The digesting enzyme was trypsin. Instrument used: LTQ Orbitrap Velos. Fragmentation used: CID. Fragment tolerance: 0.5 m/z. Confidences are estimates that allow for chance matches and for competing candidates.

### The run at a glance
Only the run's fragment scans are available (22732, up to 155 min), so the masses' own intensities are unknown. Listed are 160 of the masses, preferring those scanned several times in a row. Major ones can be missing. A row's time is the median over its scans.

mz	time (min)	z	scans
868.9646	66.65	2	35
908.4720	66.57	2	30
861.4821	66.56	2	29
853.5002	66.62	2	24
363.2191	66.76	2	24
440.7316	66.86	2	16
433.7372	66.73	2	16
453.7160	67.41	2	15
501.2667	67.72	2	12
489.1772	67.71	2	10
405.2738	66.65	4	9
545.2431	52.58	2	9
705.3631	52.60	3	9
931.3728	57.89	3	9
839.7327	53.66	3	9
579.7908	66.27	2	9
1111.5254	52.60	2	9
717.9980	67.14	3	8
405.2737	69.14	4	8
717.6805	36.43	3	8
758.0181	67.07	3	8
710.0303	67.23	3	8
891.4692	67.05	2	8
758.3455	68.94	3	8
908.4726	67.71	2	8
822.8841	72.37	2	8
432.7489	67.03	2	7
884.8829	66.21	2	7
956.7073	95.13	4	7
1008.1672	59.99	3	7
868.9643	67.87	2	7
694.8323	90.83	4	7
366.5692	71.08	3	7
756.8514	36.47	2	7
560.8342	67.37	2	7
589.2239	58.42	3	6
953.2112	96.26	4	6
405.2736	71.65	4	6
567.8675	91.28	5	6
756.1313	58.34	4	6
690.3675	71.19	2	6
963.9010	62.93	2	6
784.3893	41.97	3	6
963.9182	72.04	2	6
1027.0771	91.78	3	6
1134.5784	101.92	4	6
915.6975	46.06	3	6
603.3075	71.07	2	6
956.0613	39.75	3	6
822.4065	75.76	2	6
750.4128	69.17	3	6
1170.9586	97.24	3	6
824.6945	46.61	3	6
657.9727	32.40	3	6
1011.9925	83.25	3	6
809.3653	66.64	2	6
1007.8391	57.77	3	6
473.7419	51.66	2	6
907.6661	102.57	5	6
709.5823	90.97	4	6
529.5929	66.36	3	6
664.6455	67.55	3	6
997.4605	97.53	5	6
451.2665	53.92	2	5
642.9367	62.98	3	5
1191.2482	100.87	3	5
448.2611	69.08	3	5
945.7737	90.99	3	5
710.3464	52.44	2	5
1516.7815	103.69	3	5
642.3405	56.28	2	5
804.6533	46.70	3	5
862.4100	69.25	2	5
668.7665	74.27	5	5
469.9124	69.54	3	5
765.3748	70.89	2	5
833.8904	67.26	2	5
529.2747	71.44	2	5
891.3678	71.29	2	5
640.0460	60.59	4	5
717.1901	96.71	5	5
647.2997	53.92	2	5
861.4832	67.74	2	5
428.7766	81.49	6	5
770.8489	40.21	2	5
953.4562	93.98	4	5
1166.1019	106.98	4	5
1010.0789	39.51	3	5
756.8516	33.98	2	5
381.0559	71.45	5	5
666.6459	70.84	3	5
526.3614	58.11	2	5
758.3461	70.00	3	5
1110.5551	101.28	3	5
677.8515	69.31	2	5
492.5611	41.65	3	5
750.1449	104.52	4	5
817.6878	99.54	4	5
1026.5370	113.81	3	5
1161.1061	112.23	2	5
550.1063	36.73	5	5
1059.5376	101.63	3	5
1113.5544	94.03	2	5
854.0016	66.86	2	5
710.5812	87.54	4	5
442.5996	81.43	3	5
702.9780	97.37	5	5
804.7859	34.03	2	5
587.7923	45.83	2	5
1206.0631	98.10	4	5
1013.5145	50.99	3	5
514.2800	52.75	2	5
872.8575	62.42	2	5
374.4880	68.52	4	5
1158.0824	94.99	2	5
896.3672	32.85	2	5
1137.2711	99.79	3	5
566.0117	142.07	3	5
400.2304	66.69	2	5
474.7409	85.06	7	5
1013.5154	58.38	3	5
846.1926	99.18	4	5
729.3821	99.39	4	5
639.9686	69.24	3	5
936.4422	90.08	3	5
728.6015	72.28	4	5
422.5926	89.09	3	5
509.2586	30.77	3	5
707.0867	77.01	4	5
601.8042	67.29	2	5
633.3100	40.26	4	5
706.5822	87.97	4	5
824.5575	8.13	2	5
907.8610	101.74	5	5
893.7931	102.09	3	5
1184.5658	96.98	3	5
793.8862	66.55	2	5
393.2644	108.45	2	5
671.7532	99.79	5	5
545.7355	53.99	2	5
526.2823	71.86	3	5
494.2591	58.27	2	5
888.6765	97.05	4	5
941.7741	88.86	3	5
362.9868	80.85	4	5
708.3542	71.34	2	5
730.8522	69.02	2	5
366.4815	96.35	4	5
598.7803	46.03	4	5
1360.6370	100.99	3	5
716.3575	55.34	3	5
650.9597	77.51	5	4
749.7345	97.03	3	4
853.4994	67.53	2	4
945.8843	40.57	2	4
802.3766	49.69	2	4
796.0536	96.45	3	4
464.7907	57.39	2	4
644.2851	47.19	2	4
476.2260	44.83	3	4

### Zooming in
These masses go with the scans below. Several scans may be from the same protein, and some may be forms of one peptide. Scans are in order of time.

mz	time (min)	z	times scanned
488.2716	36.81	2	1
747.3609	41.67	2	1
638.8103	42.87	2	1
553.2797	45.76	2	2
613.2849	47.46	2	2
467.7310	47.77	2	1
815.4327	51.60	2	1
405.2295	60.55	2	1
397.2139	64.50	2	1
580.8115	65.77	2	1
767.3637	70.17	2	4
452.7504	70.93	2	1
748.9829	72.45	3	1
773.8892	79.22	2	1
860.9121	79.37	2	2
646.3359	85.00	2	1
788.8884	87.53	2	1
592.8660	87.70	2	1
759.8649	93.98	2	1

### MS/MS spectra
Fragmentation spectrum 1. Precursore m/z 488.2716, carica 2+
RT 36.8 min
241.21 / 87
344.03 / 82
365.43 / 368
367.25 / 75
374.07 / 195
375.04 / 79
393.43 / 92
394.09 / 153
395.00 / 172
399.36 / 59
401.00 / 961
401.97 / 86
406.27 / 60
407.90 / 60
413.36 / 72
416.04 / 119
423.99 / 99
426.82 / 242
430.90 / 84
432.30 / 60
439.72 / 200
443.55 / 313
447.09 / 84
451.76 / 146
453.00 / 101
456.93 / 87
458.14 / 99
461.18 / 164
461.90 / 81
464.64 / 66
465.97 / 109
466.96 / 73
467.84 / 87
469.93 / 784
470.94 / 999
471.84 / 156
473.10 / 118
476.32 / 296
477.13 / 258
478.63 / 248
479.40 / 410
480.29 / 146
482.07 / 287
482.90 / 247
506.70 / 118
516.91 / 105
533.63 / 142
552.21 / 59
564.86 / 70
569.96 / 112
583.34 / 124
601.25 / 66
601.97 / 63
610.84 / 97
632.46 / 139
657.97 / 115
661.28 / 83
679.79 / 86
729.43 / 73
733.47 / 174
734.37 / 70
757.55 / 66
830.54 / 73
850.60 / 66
Annotation: 476.32: y4, 632.46: y6, 733.47: y7, 367.25: y7^2, 423.99: y8^2, 479.40: precursor-H2O^2, 734.37: y7 13C
Putative peptide: ELTVGETVK 80%; else EITEKEVK 20%
Different peptides fit this precursor.

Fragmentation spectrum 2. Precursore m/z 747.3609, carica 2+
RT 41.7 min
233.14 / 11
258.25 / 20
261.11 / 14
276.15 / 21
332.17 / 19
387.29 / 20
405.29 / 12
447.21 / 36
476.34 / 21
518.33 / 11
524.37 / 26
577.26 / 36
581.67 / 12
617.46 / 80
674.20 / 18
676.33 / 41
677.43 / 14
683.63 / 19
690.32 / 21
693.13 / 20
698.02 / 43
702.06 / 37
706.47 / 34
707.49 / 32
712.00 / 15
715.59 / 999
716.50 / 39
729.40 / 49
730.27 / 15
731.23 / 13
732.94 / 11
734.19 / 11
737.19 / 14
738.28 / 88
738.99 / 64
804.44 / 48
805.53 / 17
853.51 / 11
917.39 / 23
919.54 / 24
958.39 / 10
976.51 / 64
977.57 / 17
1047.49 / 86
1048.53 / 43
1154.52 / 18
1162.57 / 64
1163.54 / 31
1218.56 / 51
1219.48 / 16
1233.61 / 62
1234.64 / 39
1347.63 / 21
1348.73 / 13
Annotation: none
Putative peptide: none found

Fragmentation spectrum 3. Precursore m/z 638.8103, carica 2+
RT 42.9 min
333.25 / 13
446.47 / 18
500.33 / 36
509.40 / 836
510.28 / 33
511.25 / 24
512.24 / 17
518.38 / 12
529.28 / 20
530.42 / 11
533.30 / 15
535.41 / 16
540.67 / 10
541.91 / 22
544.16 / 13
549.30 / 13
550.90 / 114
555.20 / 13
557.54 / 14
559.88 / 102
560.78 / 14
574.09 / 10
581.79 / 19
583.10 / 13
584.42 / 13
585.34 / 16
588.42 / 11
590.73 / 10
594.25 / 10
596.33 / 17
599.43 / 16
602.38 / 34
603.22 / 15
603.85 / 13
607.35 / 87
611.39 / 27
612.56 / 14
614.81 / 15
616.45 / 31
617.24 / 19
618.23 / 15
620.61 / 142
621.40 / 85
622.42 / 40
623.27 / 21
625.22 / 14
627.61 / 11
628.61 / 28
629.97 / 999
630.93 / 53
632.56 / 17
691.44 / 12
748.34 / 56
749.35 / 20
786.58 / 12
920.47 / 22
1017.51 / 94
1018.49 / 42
Annotation: 748.34: y8, 920.47: y10, 1017.51: y11, 509.40: y11^2, 559.88: y12^2, 529.28: b6, 616.45: y6-H2O, 500.33: y11-H2O^2, 550.90: y12-H2O^2, 629.97: precursor-H2O^2, 749.35: y8 13C, 1018.49: y11 13C
Putative peptide: TGTPGDGGTSLSAR 99%

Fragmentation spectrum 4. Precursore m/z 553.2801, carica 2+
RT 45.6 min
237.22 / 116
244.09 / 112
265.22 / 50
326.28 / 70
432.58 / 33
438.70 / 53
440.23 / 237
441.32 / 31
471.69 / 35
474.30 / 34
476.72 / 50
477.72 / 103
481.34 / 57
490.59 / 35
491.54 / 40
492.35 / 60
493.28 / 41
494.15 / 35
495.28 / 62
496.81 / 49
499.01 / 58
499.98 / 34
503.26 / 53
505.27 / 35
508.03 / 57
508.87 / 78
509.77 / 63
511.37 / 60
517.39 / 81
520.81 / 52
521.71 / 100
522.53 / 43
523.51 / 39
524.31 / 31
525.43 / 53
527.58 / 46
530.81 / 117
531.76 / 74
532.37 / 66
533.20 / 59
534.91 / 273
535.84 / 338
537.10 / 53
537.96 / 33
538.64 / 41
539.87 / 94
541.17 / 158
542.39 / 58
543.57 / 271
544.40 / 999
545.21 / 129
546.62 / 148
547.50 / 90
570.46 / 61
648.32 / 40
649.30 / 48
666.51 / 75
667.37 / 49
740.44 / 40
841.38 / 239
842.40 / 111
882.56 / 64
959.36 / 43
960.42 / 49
Annotation: 440.23: y4, 511.37: y5, 740.44: y7, 841.38: y8, 265.22: b2, 481.34: b4, 959.36: b9, 648.32: b6-H2O, 649.30: b6-NH3, 237.22: a2, 544.40: precursor-H2O^2, 441.32: y4 13C
Putative peptide: TYTDNAPPVK 99%

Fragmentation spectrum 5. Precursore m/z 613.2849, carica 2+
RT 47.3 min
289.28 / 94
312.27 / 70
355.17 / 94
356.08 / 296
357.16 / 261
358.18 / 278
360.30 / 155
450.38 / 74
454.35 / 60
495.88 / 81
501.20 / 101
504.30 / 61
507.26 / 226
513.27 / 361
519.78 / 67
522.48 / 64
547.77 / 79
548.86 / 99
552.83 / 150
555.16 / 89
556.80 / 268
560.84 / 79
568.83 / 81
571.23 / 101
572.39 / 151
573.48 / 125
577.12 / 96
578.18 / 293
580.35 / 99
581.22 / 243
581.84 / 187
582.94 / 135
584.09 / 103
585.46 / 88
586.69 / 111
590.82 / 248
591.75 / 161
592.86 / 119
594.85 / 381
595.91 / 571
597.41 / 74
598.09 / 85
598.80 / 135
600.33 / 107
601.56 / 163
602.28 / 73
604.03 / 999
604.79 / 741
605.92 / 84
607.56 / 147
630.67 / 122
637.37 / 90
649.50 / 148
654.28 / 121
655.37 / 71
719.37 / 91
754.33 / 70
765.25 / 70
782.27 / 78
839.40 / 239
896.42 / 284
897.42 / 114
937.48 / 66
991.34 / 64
Annotation: 289.28: y2, 360.30: y3, 507.26: y4, 654.28: y5, 782.27: y6, 839.40: y7, 896.42: y8, 513.27: y9^2, 556.80: y10^2, 572.39: b6, 719.37: b7, 937.48: b9, 765.25: y6-NH3, 504.30: y9-H2O^2, 547.77: y10-H2O^2, 312.27: b3-H2O, 604.03: precursor-H2O^2, 897.42: y8 13C
Putative peptide: LSEGGQM(ox)FANR 99%

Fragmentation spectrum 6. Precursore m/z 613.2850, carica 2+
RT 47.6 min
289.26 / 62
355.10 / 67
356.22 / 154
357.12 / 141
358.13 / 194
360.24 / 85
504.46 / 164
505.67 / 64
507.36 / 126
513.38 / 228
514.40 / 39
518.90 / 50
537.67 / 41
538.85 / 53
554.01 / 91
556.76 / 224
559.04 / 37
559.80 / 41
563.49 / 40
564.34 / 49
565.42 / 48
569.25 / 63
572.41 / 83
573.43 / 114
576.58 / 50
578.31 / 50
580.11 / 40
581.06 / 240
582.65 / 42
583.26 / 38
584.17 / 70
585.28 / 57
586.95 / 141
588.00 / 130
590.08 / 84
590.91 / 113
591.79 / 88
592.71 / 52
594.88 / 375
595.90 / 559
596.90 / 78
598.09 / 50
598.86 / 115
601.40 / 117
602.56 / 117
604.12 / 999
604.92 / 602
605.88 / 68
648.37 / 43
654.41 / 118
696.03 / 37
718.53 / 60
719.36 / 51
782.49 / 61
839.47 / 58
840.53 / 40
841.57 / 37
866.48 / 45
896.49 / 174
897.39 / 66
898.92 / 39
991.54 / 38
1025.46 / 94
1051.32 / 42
The same precursor as scan 5 and at about the same time. Shared peaks include that scan's y3, y4, y5, y6, y7, y8, y9^2 and y10^2.
Annotation: 289.26: y2, 360.24: y3, 507.36: y4, 654.41: y5, 782.49: y6, 839.47: y7, 896.49: y8, 1025.46: y9, 513.38: y9^2, 556.76: y10^2, 572.41: b6, 719.36: b7, 866.48: b8, 504.46: y9-H2O^2, 604.12: precursor-H2O^2, 840.53: y7 13C, 897.39: y8 13C
Putative peptide: LSEGGQM(ox)FANR 99%

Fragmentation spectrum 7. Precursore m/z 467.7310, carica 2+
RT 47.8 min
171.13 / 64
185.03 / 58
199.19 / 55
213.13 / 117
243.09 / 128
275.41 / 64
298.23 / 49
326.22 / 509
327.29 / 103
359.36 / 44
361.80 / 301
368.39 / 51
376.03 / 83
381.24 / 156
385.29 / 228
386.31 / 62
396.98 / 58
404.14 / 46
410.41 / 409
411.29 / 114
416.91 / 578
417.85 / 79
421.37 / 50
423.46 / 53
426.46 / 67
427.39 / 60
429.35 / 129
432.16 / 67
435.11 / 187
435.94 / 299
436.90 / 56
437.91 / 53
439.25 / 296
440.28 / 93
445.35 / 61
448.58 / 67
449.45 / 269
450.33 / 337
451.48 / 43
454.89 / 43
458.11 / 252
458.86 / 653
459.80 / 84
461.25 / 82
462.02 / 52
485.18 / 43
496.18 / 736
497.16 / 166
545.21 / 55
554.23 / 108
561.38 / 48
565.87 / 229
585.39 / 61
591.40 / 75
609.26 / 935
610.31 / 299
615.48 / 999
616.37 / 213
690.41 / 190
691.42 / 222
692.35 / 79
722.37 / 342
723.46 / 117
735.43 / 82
Annotation: 381.24: y3, 496.18: y4, 609.26: y5, 722.37: y6, 361.80: y6^2, 410.41: y7^2, 213.13: b2, 326.22: b3, 439.25: b4, 554.23: b5, 185.03: a2, 298.23: a3, 458.86: precursor-H2O^2, 440.28: b4 13C, 497.16: y4 13C, 610.31: y5 13C, 723.46: y6 13C
Putative peptide: DPIIDSM(ox)K 99%

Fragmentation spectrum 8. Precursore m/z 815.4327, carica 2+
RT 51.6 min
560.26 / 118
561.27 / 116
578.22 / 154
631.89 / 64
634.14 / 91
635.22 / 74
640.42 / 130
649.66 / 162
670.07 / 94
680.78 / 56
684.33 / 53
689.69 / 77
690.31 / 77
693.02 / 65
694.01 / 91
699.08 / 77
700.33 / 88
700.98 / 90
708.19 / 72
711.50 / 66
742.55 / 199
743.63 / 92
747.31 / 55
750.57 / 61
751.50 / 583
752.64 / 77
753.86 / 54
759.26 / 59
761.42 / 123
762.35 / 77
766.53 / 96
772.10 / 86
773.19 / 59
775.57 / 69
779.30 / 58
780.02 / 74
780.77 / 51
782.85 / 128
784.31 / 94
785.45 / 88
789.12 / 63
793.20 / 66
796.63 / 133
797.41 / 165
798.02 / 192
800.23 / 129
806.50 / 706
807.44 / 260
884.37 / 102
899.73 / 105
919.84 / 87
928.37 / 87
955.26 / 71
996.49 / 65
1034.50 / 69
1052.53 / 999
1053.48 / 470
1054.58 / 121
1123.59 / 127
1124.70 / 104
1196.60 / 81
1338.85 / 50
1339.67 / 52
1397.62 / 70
Annotation: 634.14: y6, 747.31: y7, 884.37: y8, 1052.53: y10, 1123.59: y11, 670.07: y13^2, 751.50: y14^2, 578.22: b5, 996.49: b9, 1196.60: b11, 1034.50: y10-H2O, 560.26: b5-H2O, 742.55: b14^2 or y14-H2O^2, 806.50: precursor-H2O^2, 1053.48: y10 13C, 1124.70: y11 13C
Putative peptide: KYNTAPAHIAETVSK 99%

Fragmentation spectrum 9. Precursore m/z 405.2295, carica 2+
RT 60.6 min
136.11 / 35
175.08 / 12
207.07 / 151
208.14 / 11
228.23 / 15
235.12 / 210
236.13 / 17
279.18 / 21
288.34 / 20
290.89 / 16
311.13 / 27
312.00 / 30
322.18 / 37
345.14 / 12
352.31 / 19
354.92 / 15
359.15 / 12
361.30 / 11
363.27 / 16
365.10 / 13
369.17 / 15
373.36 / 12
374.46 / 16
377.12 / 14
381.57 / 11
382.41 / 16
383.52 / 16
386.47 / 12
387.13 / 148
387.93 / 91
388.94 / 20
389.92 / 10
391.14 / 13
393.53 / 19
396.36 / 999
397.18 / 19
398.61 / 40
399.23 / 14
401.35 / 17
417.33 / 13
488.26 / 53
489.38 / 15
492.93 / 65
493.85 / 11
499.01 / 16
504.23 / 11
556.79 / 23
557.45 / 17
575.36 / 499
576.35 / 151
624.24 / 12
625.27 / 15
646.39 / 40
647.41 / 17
Annotation: 488.26: y4, 575.36: y5, 646.39: y6, 235.12: b2, 322.18: b3, 279.18: y5-H2O^2, 207.07: a2, 396.36: precursor-H2O^2, 489.38: y4 13C, 576.35: y5 13C, 647.41: y6 13C
Putative peptide: YASSILR 99%

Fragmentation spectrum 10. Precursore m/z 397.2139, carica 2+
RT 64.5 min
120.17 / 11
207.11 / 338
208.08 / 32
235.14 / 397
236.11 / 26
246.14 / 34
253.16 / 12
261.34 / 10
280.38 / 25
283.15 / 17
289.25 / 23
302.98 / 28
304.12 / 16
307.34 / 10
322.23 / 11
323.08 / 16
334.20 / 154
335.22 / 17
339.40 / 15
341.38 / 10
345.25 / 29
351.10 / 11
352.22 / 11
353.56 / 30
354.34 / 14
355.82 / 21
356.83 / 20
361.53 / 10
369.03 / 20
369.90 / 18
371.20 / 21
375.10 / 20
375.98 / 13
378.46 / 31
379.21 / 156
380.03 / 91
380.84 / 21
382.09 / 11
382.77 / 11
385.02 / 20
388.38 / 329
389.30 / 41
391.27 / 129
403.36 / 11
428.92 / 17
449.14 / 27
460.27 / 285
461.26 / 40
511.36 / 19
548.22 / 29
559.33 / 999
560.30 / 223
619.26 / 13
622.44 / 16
Annotation: 246.14: y2, 345.25: y3, 460.27: y4, 559.33: y5, 235.14: b2, 334.20: b3, 449.14: b4, 548.22: b5, 207.11: a2, 388.38: precursor-H2O^2, 461.26: y4 13C, 560.30: y5 13C
Putative peptide: SFVDVAR 99%

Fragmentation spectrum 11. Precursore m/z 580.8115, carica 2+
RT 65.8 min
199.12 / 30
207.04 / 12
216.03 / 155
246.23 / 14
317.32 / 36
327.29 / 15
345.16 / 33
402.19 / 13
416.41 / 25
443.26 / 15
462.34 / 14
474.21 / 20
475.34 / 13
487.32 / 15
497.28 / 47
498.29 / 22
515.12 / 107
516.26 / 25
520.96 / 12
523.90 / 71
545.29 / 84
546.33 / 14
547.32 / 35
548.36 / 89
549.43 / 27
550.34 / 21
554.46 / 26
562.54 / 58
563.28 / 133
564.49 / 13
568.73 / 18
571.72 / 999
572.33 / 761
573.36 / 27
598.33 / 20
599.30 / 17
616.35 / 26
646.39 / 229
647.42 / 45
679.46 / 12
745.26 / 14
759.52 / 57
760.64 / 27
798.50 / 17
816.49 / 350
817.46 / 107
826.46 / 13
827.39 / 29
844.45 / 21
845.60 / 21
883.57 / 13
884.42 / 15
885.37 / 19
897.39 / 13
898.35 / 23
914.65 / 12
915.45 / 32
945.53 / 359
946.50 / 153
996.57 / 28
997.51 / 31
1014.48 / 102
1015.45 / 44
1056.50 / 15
Annotation: 246.23: y2, 317.32: y3, 416.41: y4, 545.29: y5, 646.39: y6, 759.52: y7, 816.49: y8, 945.53: y9, 523.90: y10^2, 216.03: b2, 345.16: b3, 616.35: b6, 844.45: b8, 915.45: b9, 1014.48: b10, 199.12: b2-NH3, 497.28: b5-H2O, 598.33: b6-H2O, 827.39: b8-NH3, 898.35: b9-NH3, 996.57: b10-H2O, 997.51: b10-NH3, 515.12: b5 or y10-H2O^2, 571.72: precursor-H2O^2, 546.33: y5 13C, 647.42: y6 13C, 760.64: y7 13C, 817.46: y8 13C, 946.50: y9 13C, 1015.45: b10 13C
Putative peptide: NTEGLTEVAVK 99%

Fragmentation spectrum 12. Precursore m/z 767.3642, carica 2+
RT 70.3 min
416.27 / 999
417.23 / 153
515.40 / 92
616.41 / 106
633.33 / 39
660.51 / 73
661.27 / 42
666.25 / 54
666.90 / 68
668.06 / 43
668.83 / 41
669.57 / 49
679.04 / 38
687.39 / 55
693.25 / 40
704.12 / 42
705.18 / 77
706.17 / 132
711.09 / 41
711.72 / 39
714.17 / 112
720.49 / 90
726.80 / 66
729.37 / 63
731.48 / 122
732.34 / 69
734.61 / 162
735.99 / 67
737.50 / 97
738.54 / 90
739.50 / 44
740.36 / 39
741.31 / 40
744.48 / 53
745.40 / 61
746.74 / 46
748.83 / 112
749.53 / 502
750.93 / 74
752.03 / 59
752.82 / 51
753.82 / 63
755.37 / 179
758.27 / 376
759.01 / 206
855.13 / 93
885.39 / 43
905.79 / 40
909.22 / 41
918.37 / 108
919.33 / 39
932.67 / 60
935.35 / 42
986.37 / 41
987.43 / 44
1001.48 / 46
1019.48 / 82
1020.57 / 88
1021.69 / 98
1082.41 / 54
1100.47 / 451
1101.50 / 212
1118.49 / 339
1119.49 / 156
Annotation: 416.27: y4, 515.40: y5, 616.41: y6, 687.39: y7, 744.48: y8, 1020.57: y10, 918.37: b9, 1019.48: b10, 1118.49: b11, 1001.48: b10-H2O, 1100.47: b11-H2O, 633.33: a6, 758.27: precursor-H2O^2, 417.23: y4 13C, 919.33: b9 13C, 1101.50: b11-H2O 13C, 1119.49: b11 13C
Putative peptide: DVADIM(ox)EGATVPGSR 99%

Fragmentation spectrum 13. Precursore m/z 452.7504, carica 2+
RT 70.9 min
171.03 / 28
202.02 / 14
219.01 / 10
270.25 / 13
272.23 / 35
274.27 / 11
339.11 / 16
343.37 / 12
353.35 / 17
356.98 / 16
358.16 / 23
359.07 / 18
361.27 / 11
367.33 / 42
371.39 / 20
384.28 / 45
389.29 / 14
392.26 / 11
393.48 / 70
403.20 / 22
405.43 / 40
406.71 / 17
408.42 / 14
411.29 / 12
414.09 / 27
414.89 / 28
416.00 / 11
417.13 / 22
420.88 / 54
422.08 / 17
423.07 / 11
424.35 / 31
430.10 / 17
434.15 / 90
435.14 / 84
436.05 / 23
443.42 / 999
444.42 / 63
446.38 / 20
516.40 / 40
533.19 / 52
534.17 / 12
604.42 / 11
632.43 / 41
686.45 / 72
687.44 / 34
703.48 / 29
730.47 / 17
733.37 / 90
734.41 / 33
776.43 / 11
Annotation: 516.40: y4, 686.45: y6, 443.42: precursor-H2O^2, 687.44: y6 13C
Putative peptide: AM(ox)GIELVR 95%

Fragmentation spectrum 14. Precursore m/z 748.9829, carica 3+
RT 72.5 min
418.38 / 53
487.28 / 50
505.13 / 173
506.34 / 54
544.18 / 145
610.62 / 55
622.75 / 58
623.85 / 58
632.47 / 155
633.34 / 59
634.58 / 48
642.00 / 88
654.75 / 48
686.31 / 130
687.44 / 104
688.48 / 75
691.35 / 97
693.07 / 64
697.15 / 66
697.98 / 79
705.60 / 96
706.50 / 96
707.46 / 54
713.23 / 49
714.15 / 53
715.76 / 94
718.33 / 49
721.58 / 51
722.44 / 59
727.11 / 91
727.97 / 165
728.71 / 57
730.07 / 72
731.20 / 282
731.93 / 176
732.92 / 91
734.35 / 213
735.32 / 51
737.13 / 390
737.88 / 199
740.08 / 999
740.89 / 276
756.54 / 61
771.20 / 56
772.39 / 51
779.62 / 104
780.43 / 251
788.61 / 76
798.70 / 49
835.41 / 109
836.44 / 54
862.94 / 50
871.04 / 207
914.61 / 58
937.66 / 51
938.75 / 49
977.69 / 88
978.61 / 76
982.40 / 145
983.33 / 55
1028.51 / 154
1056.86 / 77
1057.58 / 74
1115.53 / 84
Annotation: 505.13: y4, 734.35: y6, 835.41: y7, 715.76: y12^2, 632.47: b11^2, 871.04: b15^2, 487.28: y4-H2O, 982.40: y8 or y16^2, 735.32: y6 13C, 836.44: y7 13C
Putative peptide: SGHWANYADNM(ox)FTTQSENR 98%

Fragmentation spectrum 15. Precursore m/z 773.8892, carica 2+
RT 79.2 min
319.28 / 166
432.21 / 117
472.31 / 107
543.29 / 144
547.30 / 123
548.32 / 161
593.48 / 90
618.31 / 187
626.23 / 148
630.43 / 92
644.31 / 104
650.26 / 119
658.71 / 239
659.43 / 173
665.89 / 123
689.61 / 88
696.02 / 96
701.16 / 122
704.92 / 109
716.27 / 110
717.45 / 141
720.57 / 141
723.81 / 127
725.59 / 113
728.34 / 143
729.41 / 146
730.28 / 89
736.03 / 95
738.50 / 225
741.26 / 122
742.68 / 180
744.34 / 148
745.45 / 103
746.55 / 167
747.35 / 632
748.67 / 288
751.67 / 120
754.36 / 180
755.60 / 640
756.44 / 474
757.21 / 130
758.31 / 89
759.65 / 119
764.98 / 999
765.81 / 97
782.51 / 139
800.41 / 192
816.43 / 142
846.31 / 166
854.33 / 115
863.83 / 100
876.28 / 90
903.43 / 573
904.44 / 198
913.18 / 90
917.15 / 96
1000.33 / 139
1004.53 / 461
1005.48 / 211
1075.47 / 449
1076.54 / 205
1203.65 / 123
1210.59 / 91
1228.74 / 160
Annotation: 319.28: y3, 432.21: y4, 547.30: y5, 618.31: y6, 747.35: y7, 846.31: y8, 903.43: y9, 1004.53: y10, 1075.47: y11, 1203.65: y12, 472.31: b4, 543.29: b5, 644.31: b6, 800.41: b8, 1228.74: b12, 626.23: b6-H2O, 1210.59: b12-H2O, 764.98: precursor-H2O^2, 904.44: y9 13C, 1005.48: y10 13C, 1076.54: y11 13C
Putative peptide: SE(me)LQATGVEADISGR 85%

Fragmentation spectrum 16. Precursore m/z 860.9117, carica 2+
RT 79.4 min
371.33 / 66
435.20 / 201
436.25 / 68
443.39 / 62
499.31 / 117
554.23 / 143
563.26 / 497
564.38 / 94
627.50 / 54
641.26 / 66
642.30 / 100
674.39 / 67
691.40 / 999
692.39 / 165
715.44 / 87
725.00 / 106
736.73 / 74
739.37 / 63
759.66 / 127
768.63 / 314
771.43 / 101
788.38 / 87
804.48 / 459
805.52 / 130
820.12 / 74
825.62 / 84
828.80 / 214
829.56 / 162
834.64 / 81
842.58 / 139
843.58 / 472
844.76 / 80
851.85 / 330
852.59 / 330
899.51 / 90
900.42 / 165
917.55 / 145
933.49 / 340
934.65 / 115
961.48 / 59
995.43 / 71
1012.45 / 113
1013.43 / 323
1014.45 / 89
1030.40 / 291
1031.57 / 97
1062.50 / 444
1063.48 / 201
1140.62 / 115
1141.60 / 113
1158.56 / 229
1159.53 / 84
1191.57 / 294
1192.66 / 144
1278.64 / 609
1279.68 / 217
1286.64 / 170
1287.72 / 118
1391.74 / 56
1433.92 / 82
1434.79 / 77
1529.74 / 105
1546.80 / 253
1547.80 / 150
Annotation: none
Putative peptide: unknown

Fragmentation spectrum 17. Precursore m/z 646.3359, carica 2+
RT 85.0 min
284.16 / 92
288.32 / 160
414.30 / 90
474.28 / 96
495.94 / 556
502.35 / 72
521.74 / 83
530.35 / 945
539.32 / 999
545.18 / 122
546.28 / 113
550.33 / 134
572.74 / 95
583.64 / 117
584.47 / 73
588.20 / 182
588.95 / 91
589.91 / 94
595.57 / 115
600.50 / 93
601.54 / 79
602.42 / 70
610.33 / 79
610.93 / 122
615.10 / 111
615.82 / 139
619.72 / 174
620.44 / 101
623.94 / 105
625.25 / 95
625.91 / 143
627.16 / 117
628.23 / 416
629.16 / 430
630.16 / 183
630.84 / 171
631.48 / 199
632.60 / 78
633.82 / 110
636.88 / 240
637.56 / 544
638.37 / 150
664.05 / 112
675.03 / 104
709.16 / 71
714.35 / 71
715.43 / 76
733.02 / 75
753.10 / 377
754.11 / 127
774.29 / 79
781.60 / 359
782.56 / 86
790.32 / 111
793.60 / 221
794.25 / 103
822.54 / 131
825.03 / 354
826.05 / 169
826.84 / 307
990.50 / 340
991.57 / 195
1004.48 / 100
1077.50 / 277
Annotation: 288.32: y2, 474.28: y4, 545.18: y5, 822.54: y7, 990.50: y9, 495.94: y9^2, 1077.50: y10, 539.32: y10^2, 589.91: y11^2, 1004.48: b10, 284.16: b3-H2O, 637.56: precursor-H2O^2, 991.57: y9 13C
Putative peptide: ITSPANYAADLR 99%

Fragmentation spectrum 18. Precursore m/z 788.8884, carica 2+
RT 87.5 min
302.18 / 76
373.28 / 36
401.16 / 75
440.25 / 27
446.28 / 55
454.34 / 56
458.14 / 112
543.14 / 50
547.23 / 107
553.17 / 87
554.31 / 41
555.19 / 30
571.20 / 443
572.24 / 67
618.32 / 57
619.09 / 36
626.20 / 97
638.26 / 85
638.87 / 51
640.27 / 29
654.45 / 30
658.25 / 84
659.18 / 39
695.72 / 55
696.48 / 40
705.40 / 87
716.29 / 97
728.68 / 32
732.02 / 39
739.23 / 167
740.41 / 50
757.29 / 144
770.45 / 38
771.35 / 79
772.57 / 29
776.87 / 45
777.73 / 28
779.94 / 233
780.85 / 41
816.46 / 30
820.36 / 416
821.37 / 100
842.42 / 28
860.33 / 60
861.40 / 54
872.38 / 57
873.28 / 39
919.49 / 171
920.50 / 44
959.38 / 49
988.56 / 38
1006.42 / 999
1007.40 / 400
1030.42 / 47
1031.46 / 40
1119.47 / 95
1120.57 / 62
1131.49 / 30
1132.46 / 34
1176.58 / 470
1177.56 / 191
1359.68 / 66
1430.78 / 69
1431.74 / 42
Annotation: none
Putative peptide: unknown

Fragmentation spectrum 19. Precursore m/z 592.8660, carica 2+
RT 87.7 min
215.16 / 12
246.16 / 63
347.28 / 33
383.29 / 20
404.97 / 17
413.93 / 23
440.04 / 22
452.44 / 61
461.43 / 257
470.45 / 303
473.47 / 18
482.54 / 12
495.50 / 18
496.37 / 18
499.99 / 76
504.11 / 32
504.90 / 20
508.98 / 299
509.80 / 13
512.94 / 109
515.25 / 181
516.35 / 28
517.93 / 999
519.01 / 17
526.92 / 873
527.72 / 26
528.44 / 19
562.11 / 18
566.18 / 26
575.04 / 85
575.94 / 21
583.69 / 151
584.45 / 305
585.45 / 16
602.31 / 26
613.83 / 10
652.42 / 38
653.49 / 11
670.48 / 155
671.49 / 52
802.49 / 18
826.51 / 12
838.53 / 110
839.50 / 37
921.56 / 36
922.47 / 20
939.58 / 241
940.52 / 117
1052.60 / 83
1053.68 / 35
Annotation: 246.16: y2, 515.25: y5, 602.31: y6, 499.99: y10^2, 470.45: b5, 670.48: b7, 826.51: b9, 939.58: b10, 1052.60: y11-NH3, 452.44: b5-H2O, 652.42: b7-H2O, 921.56: b10-H2O, 516.35: y5 13C, 653.49: b7-H2O 13C, 671.49: b7 13C, 922.47: b10-H2O 13C, 940.52: b10 13C, 1053.68: y11-NH3 13C
Putative peptide: DAAVILSGVLVK 99%

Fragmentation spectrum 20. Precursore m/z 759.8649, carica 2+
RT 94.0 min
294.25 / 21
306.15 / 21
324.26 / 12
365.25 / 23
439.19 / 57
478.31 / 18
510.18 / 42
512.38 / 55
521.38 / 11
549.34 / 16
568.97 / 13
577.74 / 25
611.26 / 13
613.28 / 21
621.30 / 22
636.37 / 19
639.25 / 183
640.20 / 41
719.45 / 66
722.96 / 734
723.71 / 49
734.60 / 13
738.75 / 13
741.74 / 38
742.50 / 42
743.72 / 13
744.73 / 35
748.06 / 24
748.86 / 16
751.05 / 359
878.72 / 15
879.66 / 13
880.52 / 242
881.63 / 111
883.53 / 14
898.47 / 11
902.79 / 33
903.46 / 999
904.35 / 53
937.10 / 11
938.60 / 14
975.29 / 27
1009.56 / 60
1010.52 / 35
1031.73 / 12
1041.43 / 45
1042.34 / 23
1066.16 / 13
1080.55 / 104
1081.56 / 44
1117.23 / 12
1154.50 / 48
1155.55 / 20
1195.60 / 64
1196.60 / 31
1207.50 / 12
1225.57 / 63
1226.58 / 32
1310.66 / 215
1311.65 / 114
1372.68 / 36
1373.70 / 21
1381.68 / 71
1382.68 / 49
Annotation: 294.25: y2, 365.25: y3, 478.31: y4, 549.34: y5, 636.37: y6, 880.52: y8, 1009.56: y9, 1080.55: y10, 1195.60: y11, 1310.66: y12, 1381.68: y13, 439.19: b4, 510.18: b5, 639.25: b6, 1041.43: b10, 1154.50: b11, 1225.57: b12, 1372.68: b13, 306.15: b3-H2O, 621.30: b6-H2O, 751.05: precursor-H2O^2, 640.20: b6 13C, 881.63: y8 13C, 1010.52: y9 13C, 1042.34: b10 13C, 1081.56: y10 13C, 1155.55: b11 13C, 1196.60: y11 13C, 1226.58: b12 13C, 1311.65: y12 13C, 1373.70: b13 13C, 1382.68: y13 13C
Putative peptide: HADDAEPFSALAFK 99%

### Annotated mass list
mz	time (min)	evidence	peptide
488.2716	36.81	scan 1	ELTVGETVK (uncertain)
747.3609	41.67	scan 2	unlabelled
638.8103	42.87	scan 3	TGTPGDGGTSLSAR
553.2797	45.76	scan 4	TYTDNAPPVK
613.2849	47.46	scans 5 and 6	LSEGGQM(ox)FANR
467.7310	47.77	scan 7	DPIIDSM(ox)K
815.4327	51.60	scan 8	KYNTAPAHIAETVSK
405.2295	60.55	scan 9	YASSILR
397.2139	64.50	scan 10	SFVDVAR
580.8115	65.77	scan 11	NTEGLTEVAVK
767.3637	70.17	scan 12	DVADIM(ox)EGATVPGSR
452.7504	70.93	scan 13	AM(ox)GIELVR
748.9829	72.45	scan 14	SGHWANYADNM(ox)FTTQSENR
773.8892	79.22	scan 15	SE(me)LQATGVEADISGR
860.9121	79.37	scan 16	unlabelled
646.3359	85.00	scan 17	ITSPANYAADLR
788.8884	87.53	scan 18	unlabelled
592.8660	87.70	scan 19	DAAVILSGVLVK
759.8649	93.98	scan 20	HADDAEPFSALAFK